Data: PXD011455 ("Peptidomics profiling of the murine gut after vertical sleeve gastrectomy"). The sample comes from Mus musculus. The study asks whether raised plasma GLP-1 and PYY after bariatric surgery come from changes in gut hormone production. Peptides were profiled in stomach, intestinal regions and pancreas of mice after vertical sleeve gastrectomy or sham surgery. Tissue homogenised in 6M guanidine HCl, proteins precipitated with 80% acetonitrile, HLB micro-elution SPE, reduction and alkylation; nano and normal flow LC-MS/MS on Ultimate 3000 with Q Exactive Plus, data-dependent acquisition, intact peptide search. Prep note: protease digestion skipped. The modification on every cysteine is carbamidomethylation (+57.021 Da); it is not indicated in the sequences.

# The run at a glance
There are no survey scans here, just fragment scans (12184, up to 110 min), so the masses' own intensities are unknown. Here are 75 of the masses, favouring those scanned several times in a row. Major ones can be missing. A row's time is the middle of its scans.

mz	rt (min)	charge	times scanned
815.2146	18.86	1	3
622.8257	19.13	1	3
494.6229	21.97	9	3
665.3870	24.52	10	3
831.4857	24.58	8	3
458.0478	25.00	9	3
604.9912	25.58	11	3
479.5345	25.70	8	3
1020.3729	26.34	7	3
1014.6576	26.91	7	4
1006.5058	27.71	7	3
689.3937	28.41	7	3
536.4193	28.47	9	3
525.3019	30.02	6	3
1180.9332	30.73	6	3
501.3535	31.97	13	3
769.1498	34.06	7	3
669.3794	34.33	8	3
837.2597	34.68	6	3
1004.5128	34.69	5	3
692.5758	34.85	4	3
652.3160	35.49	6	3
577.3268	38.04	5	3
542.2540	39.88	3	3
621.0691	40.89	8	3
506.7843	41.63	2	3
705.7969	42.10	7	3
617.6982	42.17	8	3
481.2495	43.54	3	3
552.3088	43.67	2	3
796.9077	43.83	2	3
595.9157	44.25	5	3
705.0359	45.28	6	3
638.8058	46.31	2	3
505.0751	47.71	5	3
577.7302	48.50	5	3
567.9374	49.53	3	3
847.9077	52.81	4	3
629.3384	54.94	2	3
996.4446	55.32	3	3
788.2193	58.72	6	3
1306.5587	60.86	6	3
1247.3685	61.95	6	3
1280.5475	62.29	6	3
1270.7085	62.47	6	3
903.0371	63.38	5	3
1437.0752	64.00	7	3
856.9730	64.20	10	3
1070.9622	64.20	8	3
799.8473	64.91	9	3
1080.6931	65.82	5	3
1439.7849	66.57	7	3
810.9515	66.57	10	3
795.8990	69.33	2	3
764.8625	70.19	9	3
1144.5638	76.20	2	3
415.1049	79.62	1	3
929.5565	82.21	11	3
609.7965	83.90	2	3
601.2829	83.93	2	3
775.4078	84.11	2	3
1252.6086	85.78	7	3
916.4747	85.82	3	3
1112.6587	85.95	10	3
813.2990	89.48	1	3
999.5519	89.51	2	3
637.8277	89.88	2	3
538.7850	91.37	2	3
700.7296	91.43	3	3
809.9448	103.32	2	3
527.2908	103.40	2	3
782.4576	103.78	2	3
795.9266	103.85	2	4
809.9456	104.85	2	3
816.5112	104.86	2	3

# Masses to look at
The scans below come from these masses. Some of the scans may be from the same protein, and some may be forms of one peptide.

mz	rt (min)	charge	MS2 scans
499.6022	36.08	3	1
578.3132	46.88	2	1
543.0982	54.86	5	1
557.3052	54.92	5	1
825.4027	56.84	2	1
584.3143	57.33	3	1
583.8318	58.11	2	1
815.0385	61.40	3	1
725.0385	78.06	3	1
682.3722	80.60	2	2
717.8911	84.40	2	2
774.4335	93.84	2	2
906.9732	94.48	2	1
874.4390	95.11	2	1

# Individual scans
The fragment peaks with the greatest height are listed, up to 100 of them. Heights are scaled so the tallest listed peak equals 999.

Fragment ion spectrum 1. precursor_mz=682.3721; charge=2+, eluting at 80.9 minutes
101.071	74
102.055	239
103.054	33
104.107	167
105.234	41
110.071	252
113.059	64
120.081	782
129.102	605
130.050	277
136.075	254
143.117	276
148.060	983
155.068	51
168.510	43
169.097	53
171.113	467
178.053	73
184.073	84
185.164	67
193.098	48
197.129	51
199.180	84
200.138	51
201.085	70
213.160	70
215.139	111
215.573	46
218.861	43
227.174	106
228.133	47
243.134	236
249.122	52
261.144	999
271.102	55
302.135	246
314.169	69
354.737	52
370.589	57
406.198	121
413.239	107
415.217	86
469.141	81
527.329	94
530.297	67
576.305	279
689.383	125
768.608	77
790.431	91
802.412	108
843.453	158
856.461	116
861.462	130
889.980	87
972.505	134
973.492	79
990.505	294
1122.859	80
Peak labels:
102.055	imm E
130.050	y(1)-H2O
136.075	imm Y
143.117	a(2)
148.060	y(1)
171.113	b(2)
185.164	internal VL-CO
197.129	internal LT-H2O
199.180	internal IL-CO
201.085	internal AE
213.160	internal VL
215.139	internal LT
227.174	internal IL
243.134	y(2)-H2O
261.144	y(2)
302.135	internal TAE
314.169	internal AEI
406.198	internal LEY
413.239	b(4)
415.217	internal LTAE
576.305	b(5)
689.383	b(6)
790.431	b(7)
843.453	b(8)-H2O
861.462	b(8)
972.505	b(9)-H2O
990.505	b(9)
Best match: AVLEYLTAEILE (secure)

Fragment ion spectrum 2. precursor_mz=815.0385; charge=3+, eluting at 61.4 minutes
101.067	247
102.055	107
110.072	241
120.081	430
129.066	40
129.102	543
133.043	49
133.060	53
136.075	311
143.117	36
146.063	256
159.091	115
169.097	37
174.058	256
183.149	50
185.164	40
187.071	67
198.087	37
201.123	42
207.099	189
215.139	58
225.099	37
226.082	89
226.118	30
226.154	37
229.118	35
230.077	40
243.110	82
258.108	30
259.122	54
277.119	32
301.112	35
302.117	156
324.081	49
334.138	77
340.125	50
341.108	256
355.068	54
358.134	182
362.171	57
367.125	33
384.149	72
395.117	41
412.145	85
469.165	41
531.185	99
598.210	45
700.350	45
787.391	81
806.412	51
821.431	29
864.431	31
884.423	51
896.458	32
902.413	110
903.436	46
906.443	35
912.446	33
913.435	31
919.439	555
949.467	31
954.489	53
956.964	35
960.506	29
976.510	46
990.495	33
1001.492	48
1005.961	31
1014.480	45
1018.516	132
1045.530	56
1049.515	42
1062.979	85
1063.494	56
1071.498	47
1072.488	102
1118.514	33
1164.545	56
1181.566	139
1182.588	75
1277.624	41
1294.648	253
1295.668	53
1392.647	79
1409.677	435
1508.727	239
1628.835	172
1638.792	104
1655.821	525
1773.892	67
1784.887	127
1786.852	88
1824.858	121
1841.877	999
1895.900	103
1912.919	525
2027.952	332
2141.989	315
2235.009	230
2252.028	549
Peak labels:
102.055	imm E
120.081	imm F
129.066	internal AG
133.043	imm C(cam)
133.060	y(1)
136.075	imm Y
146.063	a(1)
174.058	b(1)
187.071	internal DA
201.123	internal DL-CO
229.118	internal DL
230.077	internal ND
243.110	internal QN
258.108	internal AGE
277.119	internal EF
301.112	internal NDA
302.117	b(2)
334.138	internal GEF
358.134	internal QND
362.171	internal FVD
531.185	b(4)
700.350	internal PRKCSA
884.423	y(15)-NH3++
902.413	y(8)-NH3
912.446	y(16)-H2O++
919.439	y(8)
956.964	y(17)++
1001.492	y(9)-NH3
1005.961	y(18)-NH3++
1014.480	y(18)++
1018.516	y(9)
1062.979	y(19)-NH3++
1071.498	y(19)++
1164.545	y(10)-NH3
1181.566	y(10)
1277.624	y(11)-NH3
1294.648	y(11)
1392.647	y(12)-NH3
1409.677	y(12)
1638.792	y(14)-NH3
1655.821	y(14)
1824.858	y(16)-NH3
1841.877	y(16)
1895.900	y(17)-NH3
1912.919	y(17)
2027.952	y(18)
2141.989	y(19)
2252.028	y(20)-H2O
Best match: (ac)-MQNDAGEFVDLYVPRKCSASN (secure)

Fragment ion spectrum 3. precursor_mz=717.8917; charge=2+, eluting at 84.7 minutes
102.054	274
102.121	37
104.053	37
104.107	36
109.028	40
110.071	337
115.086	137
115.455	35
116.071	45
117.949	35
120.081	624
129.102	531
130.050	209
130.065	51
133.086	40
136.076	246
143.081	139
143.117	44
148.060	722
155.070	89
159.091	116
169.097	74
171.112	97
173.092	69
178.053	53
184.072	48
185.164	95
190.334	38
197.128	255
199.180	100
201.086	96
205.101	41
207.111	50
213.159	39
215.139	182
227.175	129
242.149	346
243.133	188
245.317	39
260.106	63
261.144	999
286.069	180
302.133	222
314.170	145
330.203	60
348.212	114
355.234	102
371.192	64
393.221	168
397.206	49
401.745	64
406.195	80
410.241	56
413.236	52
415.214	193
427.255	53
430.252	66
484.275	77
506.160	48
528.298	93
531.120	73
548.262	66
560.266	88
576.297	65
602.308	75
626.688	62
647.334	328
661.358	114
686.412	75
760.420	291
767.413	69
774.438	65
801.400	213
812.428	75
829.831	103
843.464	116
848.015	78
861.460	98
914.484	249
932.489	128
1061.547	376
Against scan 1, the neutral mass is about 71.04 Da heavier. The peaks in common include that scan's y(1) and y(2). Moved by the same mass: scan 1's b(2) to 242.149 (b(3) here), b(4) to 484.275 (b(5) here), b(5) to 647.334 (b(6) here), b(6) to 760.420 (b(7) here), b(9) to 1061.547 (b(10) here).
Peak labels:
102.054	imm E
115.086	a(2)
130.050	y(1)-H2O
136.076	imm Y
143.081	b(2)
143.117	internal AV-CO
148.060	y(1)
171.112	internal AV
173.092	internal TA
185.164	internal VL-CO
197.128	internal LT-H2O
199.180	internal IL-CO
201.086	internal AE
213.159	internal VL
215.139	internal LT
227.175	internal IL
242.149	b(3)
243.133	y(2)-H2O
261.144	y(2)
302.133	internal TAE
314.170	internal AEI
355.234	b(4)
406.195	internal LEY
413.236	internal AVLE
427.255	internal AEIL
484.275	b(5)
647.334	b(6)
760.420	b(7)
843.464	b(8)-H2O
1061.547	b(10)
Best match: AAVLEYLTAEILE (secure)

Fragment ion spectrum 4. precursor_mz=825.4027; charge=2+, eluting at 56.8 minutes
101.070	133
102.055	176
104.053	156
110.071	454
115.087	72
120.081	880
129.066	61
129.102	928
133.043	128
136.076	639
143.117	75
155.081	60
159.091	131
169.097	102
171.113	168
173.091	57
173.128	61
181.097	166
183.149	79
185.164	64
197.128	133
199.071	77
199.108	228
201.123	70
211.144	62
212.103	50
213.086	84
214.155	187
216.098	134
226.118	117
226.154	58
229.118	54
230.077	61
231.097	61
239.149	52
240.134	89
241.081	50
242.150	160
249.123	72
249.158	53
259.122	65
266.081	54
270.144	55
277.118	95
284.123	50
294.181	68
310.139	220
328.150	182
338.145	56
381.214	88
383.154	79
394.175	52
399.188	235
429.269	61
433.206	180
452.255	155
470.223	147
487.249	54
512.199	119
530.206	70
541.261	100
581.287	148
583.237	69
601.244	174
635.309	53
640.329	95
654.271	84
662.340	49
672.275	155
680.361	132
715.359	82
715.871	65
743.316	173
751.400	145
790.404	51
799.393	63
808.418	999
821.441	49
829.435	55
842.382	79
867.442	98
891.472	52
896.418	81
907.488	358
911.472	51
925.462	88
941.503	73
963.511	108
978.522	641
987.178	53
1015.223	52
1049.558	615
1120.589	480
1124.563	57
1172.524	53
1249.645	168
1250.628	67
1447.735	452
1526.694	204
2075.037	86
Peak labels:
101.070	internal GA-CO
102.055	imm E
120.081	imm F
129.066	internal GA
129.102	y(1)-H2O
143.117	internal AV-CO
171.113	internal AV
181.097	internal PT-H2O
199.108	internal PT
201.123	internal VE-CO
213.086	internal DP
229.118	internal VE
231.097	internal TE
242.150	internal AAV
294.181	y(2)
310.139	internal PTE-H2O
328.150	internal PTE
381.214	y(3)
383.154	b(4)-H2O
399.188	internal PTEA
452.255	y(4)
470.223	internal PTEAA
512.199	b(5)-H2O
530.206	b(5)
541.261	internal PTEAAA
581.287	y(5)
583.237	b(6)-H2O
601.244	b(6)
654.271	b(7)-H2O
662.340	y(6)-H2O
672.275	b(7)
680.361	y(6)
715.359	y(15)-H2O++
715.871	y(15)-NH3++
743.316	b(8)
751.400	y(7)
790.404	y(8)-H2O
808.418	y(8)
842.382	b(9)
907.488	y(9)
978.522	y(10)
1049.558	y(11)
1120.589	y(12)
1249.645	y(13)
1447.735	y(15)
Best match: SDPTEAAAVGAVEASFK (secure)

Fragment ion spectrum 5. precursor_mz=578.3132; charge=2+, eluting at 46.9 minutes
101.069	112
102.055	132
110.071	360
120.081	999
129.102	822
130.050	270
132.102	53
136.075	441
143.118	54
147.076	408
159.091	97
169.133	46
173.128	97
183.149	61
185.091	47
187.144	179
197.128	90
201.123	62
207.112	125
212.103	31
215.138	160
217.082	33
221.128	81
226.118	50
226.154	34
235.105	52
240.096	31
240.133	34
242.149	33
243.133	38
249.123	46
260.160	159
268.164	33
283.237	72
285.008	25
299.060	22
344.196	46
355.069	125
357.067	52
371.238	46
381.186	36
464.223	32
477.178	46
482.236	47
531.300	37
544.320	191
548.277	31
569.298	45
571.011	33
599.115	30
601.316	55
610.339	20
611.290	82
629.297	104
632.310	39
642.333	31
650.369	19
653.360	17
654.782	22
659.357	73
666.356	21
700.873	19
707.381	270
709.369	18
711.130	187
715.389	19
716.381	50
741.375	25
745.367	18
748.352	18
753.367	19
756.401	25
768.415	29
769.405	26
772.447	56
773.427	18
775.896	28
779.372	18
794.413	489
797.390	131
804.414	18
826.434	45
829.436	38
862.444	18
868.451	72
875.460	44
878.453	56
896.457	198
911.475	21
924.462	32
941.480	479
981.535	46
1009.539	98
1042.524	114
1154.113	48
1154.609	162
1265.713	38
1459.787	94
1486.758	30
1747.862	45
Peak labels:
101.069	imm Q
120.081	imm F
130.050	y(1)-NH3
136.075	imm Y
147.076	y(1)
187.144	a(2)
197.128	b(2)-H2O
207.112	internal FS-CO
215.138	b(2)
221.128	internal TF-CO
235.105	internal FS
242.149	y(2)-H2O
243.133	y(2)-NH3
249.123	internal TF
260.160	y(2)
344.196	b(3)-H2O
464.223	internal SYGR
544.320	y(5)
569.298	precursor-H2O++
707.381	y(6)
794.413	y(7)
878.453	b(8)-H2O
896.457	b(8)
924.462	y(8)-NH3
941.480	y(8)
1009.539	b(9)
1042.524	y(9)
Best match: LTFSYGRALQ (secure)

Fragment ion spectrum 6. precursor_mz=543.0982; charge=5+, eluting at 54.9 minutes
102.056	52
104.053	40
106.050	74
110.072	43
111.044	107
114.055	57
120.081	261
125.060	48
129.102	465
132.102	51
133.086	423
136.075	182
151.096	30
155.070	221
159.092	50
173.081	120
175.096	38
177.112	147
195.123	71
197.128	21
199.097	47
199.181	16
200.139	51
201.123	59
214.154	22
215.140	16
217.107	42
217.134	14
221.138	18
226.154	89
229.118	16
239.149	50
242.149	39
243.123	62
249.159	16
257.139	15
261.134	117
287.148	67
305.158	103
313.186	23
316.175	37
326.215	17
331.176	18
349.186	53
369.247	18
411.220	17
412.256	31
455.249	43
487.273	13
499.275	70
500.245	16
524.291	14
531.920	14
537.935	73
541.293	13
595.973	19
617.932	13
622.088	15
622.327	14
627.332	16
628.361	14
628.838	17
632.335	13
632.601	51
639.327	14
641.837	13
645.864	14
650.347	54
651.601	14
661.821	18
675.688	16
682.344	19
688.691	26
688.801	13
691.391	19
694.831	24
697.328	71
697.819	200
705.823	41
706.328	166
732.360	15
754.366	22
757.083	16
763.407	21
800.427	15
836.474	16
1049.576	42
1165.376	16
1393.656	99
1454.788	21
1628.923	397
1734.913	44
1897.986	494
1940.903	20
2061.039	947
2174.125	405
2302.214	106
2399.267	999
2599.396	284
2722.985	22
Peak labels:
102.056	imm E
104.053	imm M
114.055	b(1)
120.081	imm F
132.102	y(1)
136.075	imm Y
159.092	imm W
200.139	internal AK
201.123	internal SI
226.154	internal KP
313.186	b(3)
326.215	b(6)++
524.291	y(8)++
622.327	y(10)-NH3++
639.327	b(11)-H2O++
800.427	y(19)+++
1734.913	y(14)
1897.986	y(15)
2061.039	y(16)
2174.125	y(17)
2302.214	y(18)
2399.267	y(19)
Best match: (ac)-AAKPKLYYFNGRGRMESIRWLL (probable)

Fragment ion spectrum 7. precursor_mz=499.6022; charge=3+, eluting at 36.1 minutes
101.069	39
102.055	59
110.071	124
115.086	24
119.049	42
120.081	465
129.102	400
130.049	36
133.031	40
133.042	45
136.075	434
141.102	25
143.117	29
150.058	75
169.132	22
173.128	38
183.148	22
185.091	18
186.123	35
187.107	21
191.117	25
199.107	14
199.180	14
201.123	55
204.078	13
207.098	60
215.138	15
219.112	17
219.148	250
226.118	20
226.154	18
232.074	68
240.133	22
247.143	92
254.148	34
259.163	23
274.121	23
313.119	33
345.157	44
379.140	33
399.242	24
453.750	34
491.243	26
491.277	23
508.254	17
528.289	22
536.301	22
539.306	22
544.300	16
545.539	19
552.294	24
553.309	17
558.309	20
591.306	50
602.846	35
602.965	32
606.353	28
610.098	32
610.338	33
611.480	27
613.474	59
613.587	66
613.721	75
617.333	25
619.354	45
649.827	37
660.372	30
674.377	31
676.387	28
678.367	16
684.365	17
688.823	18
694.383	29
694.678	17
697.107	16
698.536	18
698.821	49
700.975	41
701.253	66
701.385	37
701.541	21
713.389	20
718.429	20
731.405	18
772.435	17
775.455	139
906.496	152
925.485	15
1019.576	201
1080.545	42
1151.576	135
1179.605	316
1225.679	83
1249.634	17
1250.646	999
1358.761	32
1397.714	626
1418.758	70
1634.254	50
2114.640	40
Peak labels:
120.081	imm F
133.042	imm C(cam)
186.123	internal GK
191.117	internal FA-CO
204.078	internal AC-CO
219.112	internal FA
219.148	a(2)
232.074	internal AC
247.143	b(2)
274.121	internal CL
345.157	internal ACL
379.140	internal FAC
453.750	y(8)++
718.429	y(6)
775.455	y(7)
906.496	y(8)
1019.576	y(9)
1179.605	y(10)
1250.646	y(11)
1397.714	y(12)
Best match: VFACLMGKGMKRV (secure)

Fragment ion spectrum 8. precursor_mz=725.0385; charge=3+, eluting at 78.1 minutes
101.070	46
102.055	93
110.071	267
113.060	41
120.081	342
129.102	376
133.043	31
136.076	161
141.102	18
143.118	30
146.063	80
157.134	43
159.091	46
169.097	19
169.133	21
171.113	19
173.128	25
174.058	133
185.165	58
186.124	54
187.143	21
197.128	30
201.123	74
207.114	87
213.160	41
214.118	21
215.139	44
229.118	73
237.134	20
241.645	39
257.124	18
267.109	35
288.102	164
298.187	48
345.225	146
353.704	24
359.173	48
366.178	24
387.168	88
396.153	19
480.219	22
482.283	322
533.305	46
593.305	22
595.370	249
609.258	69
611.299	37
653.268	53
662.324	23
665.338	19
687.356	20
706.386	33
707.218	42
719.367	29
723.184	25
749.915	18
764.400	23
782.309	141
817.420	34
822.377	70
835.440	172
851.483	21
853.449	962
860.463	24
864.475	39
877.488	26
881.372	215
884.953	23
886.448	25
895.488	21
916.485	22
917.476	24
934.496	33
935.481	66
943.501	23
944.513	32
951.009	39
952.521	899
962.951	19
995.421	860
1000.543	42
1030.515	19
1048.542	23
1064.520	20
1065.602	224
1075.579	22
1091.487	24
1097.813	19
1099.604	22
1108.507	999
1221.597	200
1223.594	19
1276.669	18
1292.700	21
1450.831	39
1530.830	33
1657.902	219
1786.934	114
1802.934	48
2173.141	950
Peak labels:
102.055	imm E
110.071	imm H
146.063	a(1)
171.113	y(2)-H2O
174.058	b(1)
185.165	internal LV-CO
186.124	internal NV-CO
201.123	internal VE-CO
213.160	internal LV
214.118	internal NV
229.118	internal VE
241.645	y(4)++
267.109	internal EH
288.102	b(2)
298.187	y(5)++
345.225	y(3)
353.704	y(6)-H2O++
359.173	a(3)
366.178	internal VEH
387.168	b(3)
396.153	internal EHE
480.219	internal NVEH
482.283	y(4)
533.305	y(9)++
595.370	y(5)
611.299	b(10)++
653.268	b(5)
719.367	precursor-NH3+++
782.309	b(6)
835.440	y(7)-H2O
853.449	y(7)
881.372	b(7)
934.496	y(8)-H2O
935.481	y(8)-NH3
943.501	y(16)++
952.521	y(8)
995.421	b(8)
1000.543	y(17)++
1065.602	y(9)
1091.487	b(9)-NH3
1108.507	b(9)
1221.597	b(10)
1657.902	y(14)
1786.934	y(15)
Best match: (ac)-MNVEHEVNLLVEEIHRLG (secure)

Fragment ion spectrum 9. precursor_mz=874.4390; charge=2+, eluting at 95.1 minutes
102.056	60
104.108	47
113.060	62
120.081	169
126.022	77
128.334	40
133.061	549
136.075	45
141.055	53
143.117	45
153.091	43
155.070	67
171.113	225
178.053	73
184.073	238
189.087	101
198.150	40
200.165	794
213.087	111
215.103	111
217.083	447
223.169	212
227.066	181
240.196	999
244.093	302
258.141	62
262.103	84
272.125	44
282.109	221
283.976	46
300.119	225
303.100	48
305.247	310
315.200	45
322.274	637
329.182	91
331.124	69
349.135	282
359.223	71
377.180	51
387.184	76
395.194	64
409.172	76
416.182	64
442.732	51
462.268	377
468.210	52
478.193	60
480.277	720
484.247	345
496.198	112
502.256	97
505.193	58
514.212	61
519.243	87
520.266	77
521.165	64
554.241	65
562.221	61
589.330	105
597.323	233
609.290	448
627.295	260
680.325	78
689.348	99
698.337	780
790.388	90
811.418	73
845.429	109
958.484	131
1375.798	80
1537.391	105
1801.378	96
Peak labels:
102.056	imm E
120.081	imm F
133.061	y(1)
215.103	b(2)
244.093	y(2)-H2O
262.103	y(2)
282.109	internal PDS-H2O
300.119	internal PDS
329.182	internal TGLG
331.124	y(3)-H2O
349.135	y(3)
387.184	internal DSLA
409.172	b(4)-H2O
496.198	b(5)-H2O
514.212	b(5)
519.243	y(5)
597.323	internal PDSLAL
609.290	b(6)-H2O
627.295	b(6)
680.325	b(7)-H2O
689.348	y(7)
698.337	b(7)
790.388	y(8)
811.418	b(8)
958.484	b(9)
Best match: (ac)-ATPDSLALFTGLGLSEN (secure)

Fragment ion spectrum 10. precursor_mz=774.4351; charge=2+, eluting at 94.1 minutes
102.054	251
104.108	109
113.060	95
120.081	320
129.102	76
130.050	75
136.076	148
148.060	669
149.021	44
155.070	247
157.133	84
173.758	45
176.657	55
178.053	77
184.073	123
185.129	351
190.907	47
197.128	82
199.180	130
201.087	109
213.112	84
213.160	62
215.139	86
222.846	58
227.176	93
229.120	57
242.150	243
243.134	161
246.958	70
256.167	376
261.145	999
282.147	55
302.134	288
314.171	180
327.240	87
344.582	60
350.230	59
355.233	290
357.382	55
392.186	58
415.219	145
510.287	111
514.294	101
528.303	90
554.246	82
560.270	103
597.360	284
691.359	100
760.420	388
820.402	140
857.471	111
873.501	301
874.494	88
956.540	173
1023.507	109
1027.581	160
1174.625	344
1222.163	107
Against scan 3, this peptide measures about 113.09 Da heavier. The peaks in common include scan 3's y(1) and y(2). Moved by the same mass: that scan's b(2) to 256.167 (b(3) here), b(3) to 355.233 (b(4) here), b(5) to 597.360 (b(6) here), b(6) to 760.420 (b(7) here), b(7) to 873.501 (b(8) here).
Peak labels:
102.054	imm E
130.050	y(1)-H2O
136.076	imm Y
148.060	y(1)
157.133	a(2)
185.129	b(2)
197.128	internal LT-H2O
199.180	internal IL-CO
201.087	internal AE
213.160	internal VL
215.139	internal LT
227.176	internal IL
242.150	internal AAV
243.134	y(2)-H2O
256.167	b(3)
261.145	y(2)
302.134	internal TAE
314.171	internal AEI
327.240	a(4)
355.233	b(4)
415.219	internal LTAE
597.360	b(6)
760.420	b(7)
873.501	b(8)
956.540	b(9)-H2O
1027.581	b(10)-H2O
1174.625	b(11)
Best match: LAAVLEYLTAEILE (secure)

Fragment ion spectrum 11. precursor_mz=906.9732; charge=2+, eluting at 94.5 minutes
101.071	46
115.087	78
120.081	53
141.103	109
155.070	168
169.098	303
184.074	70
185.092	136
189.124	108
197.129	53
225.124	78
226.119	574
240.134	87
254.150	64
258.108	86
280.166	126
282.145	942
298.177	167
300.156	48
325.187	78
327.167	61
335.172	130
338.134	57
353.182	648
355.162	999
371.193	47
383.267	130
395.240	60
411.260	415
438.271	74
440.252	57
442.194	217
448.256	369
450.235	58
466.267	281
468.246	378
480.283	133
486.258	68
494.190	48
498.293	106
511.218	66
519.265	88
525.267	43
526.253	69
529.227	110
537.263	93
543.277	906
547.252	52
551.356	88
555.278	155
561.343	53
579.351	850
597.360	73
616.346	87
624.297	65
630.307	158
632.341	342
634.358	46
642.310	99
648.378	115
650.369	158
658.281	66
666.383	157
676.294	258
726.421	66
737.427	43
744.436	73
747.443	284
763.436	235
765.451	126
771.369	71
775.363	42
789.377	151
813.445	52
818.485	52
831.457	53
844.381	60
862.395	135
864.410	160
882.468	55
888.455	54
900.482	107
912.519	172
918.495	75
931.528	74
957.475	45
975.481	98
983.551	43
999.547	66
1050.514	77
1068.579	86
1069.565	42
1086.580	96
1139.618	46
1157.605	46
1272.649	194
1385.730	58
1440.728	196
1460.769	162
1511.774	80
Peak labels:
101.071	imm Q
120.081	imm F
185.092	b(2)
189.124	y(2)
240.134	internal APA
254.150	a(3)
280.166	internal PSL-H2O
282.145	b(3)
298.177	internal PSL
300.156	y(3)-H2O
325.187	a(4)
335.172	b(4)-H2O
353.182	b(4)
355.162	internal PQE
371.193	internal QEL
411.260	internal PSLI
442.194	internal SPQE
450.235	b(5)
466.267	internal PAPSL
468.246	internal PQEL
498.293	internal PSLIS
525.267	y(5)-H2O
526.253	y(5)-NH3
537.263	b(6)
543.277	y(5)
579.351	internal PAPSLI
597.360	internal PSLISV
630.307	y(6)
632.341	b(7)-H2O
763.436	b(8)
864.410	y(8)
931.528	b(10)-H2O
1050.514	y(10)
1460.769	y(14)
Best match: (ac)-AAPAPSLISVFSSPQELG (secure)

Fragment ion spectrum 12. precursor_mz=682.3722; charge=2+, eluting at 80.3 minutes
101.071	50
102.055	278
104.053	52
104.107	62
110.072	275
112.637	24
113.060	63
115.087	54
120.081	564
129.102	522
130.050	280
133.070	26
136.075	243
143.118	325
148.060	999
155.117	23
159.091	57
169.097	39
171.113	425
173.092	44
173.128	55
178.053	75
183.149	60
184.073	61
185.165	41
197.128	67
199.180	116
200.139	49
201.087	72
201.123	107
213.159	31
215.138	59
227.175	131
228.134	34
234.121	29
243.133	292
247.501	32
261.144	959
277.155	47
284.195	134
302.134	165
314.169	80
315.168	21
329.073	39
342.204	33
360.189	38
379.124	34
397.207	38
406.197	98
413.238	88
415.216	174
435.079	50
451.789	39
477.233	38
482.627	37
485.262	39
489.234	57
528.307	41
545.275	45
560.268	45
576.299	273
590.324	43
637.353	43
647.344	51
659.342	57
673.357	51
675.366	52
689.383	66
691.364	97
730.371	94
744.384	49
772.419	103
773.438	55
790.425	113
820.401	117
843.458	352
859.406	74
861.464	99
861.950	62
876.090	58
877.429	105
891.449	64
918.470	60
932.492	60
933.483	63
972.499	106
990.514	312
The same precursor as scan 1. Shared peaks include that scan's b(4), b(5), b(6), b(7), b(8), b(9), y(1) and y(2).
Peak labels:
102.055	imm E
130.050	y(1)-H2O
136.075	imm Y
143.118	a(2)
148.060	y(1)
171.113	b(2)
173.092	internal TA
185.165	internal VL-CO
197.128	internal LT-H2O
199.180	internal IL-CO
201.087	internal AE
213.159	internal VL
215.138	internal LT
227.175	internal IL
243.133	y(2)-H2O
261.144	y(2)
277.155	internal YL
284.195	b(3)
302.134	internal TAE
314.169	internal AEI
406.197	internal LEY
413.238	b(4)
415.216	internal LTAE
485.262	y(4)-H2O
576.299	b(5)
673.357	precursor-H2O++
689.383	b(6)
772.419	b(7)-H2O
790.425	b(7)
843.458	b(8)-H2O
861.464	b(8)
933.483	y(8)-H2O
972.499	b(9)-H2O
990.514	b(9)
Best match: AVLEYLTAEILE (secure)

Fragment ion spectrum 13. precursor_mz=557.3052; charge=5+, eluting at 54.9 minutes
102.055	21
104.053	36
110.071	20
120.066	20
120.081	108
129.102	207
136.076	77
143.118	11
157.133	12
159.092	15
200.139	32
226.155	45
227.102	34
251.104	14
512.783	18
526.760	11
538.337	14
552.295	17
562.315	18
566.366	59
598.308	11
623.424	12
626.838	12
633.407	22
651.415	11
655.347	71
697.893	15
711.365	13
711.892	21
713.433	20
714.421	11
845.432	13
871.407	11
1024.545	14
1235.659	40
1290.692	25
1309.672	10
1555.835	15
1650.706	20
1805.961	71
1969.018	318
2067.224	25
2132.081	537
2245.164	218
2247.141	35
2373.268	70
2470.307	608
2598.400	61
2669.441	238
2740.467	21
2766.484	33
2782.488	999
Compared with scan 6, the neutral mass is about 71.03 Da heavier. Shifted by that mass: that scan's y(14) to 1805.961 (y(15) here), y(15) to 1969.018 (y(16) here), y(16) to 2132.081 (y(17) here), y(17) to 2245.164 (y(18) here), y(18) to 2373.268 (y(19) here).
Peak labels:
102.055	imm E
104.053	imm M
120.081	imm F
136.076	imm Y
159.092	imm W
200.139	internal AK
226.155	internal KP
538.337	b(5)
623.424	a(6)
633.407	b(6)-H2O
651.415	b(6)
711.365	y(17)+++
1235.659	y(20)++
1290.692	b(21)++
1805.961	y(15)
1969.018	y(16)
2132.081	y(17)
2245.164	y(18)
2373.268	y(19)
2470.307	y(20)
2598.400	y(21)
2669.441	y(22)
2782.488	precursor
Best match: (ac)-AAKPKLYYFNGRGRMESIRWLLA (probable)

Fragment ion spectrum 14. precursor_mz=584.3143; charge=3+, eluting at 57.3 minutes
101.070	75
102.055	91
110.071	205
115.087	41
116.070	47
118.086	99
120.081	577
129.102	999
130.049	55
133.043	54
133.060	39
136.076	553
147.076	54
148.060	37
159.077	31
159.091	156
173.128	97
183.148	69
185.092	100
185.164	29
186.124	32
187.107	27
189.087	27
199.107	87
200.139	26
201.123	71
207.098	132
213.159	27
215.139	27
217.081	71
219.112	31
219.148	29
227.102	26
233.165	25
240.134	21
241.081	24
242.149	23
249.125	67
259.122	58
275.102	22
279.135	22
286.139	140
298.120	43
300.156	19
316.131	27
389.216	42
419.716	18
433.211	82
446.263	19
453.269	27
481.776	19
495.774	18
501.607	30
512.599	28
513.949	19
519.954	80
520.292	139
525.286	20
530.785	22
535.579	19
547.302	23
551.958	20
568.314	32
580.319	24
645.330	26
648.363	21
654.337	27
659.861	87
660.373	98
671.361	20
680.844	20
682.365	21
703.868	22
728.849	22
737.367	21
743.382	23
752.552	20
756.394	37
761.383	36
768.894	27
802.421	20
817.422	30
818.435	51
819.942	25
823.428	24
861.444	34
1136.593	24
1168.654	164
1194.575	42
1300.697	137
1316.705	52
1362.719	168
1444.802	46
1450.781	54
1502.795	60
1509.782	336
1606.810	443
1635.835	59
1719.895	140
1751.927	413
Peak labels:
102.055	imm E
118.086	y(1)
120.081	imm F
242.149	b(2)
249.125	y(2)
298.120	internal PSM-H2O
316.131	internal PSM
389.216	b(3)
433.211	y(4)
495.774	b(8)++
659.861	b(11)++
743.382	y(7)-H2O
761.383	y(7)
817.422	b(14)++
1300.697	b(11)-H2O
1362.719	y(12)
1502.795	b(13)
1509.782	y(13)
Best match: (ac)-AKFIRNFAEKAPSMV (probable)

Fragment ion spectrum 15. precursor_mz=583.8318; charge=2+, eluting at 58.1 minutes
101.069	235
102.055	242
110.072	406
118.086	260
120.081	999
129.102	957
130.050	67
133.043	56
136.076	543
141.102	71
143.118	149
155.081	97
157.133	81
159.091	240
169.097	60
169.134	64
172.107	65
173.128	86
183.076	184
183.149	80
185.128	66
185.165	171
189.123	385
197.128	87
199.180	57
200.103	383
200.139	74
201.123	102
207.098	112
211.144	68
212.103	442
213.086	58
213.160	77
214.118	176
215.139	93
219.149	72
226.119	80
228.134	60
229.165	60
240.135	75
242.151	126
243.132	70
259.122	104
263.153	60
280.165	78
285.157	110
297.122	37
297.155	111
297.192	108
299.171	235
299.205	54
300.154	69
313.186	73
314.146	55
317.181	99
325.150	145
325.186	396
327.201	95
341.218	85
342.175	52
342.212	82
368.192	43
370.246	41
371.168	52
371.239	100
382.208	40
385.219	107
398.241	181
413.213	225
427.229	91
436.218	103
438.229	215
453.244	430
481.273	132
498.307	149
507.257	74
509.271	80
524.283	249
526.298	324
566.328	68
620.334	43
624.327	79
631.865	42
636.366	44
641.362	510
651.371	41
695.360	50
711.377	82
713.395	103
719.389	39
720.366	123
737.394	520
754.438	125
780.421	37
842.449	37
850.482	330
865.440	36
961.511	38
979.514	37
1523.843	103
Peak labels:
101.069	imm Q
118.086	y(1)
172.107	a(2)
183.076	b(2)-NH3
189.123	y(2)
200.103	b(2)
214.118	internal GGV
297.122	b(4)-NH3
299.171	y(3)-H2O
300.154	y(3)-NH3
313.186	internal IQA
314.146	b(4)
317.181	y(3)
325.186	internal LPN
327.201	internal GGVL
342.175	internal QGGV
385.219	a(5)
413.213	b(5)
427.229	internal NIQA
453.244	internal PNIQ
498.307	a(6)
509.271	b(6)-NH3
524.283	internal PNIQA
526.298	b(6)
624.327	y(6)-NH3
641.362	y(6)
719.389	b(8)-H2O
720.366	b(8)-NH3
737.394	b(8)
754.438	y(7)
850.482	b(9)
961.511	b(10)-NH3
Best match: AQGGVLPNIQAV (secure)

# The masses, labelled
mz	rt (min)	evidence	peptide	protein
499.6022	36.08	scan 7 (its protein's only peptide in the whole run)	VFACLMGKGMKRV	Lcp1 (rests on one peptide)
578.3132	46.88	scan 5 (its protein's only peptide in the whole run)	LTFSYGRALQ	Aldoa (or a close relative) (rests on one peptide)
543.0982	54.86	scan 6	(ac)-AAKPKLYYFNGRGRMESIRWLL	Gsta4
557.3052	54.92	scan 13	(ac)-AAKPKLYYFNGRGRMESIRWLLA	Gsta4
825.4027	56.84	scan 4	SDPTEAAAVGAVEASFK	Pkm
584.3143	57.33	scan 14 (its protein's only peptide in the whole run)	(ac)-AKFIRNFAEKAPSMV	Atp5mg (rests on one peptide)
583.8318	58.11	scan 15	AQGGVLPNIQAV	H2ac4 (or a close relative)
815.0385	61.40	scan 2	(ac)-MQNDAGEFVDLYVPRKCSASN	Rps21
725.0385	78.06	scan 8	(ac)-MNVEHEVNLLVEEIHRLG	Abracl
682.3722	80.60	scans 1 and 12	AVLEYLTAEILE	H2ac4 (or a close relative)
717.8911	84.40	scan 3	AAVLEYLTAEILE	H2ac4 (or a close relative)
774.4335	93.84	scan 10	LAAVLEYLTAEILE	H2ac4 (or a close relative)
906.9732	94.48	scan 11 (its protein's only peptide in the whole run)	(ac)-AAPAPSLISVFSSPQELG	Pgls (rests on one peptide)
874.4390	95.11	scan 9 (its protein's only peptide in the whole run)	(ac)-ATPDSLALFTGLGLSEN	Qars1 (rests on one peptide)

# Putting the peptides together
- Scans 1, 3, 10, 12 and 15: 4 peptides of Histone H2A type 1-B (H2ac4, C0HKE1). These scans cover residues 52-65 and 104-115 of its 130 residues. Each could also come from a close relative.
- Scans 6 and 13: 2 peptides of Glutathione S-transferase A4 (Gsta4, P24472). These scans cover residues 2-24 of its 222 residues.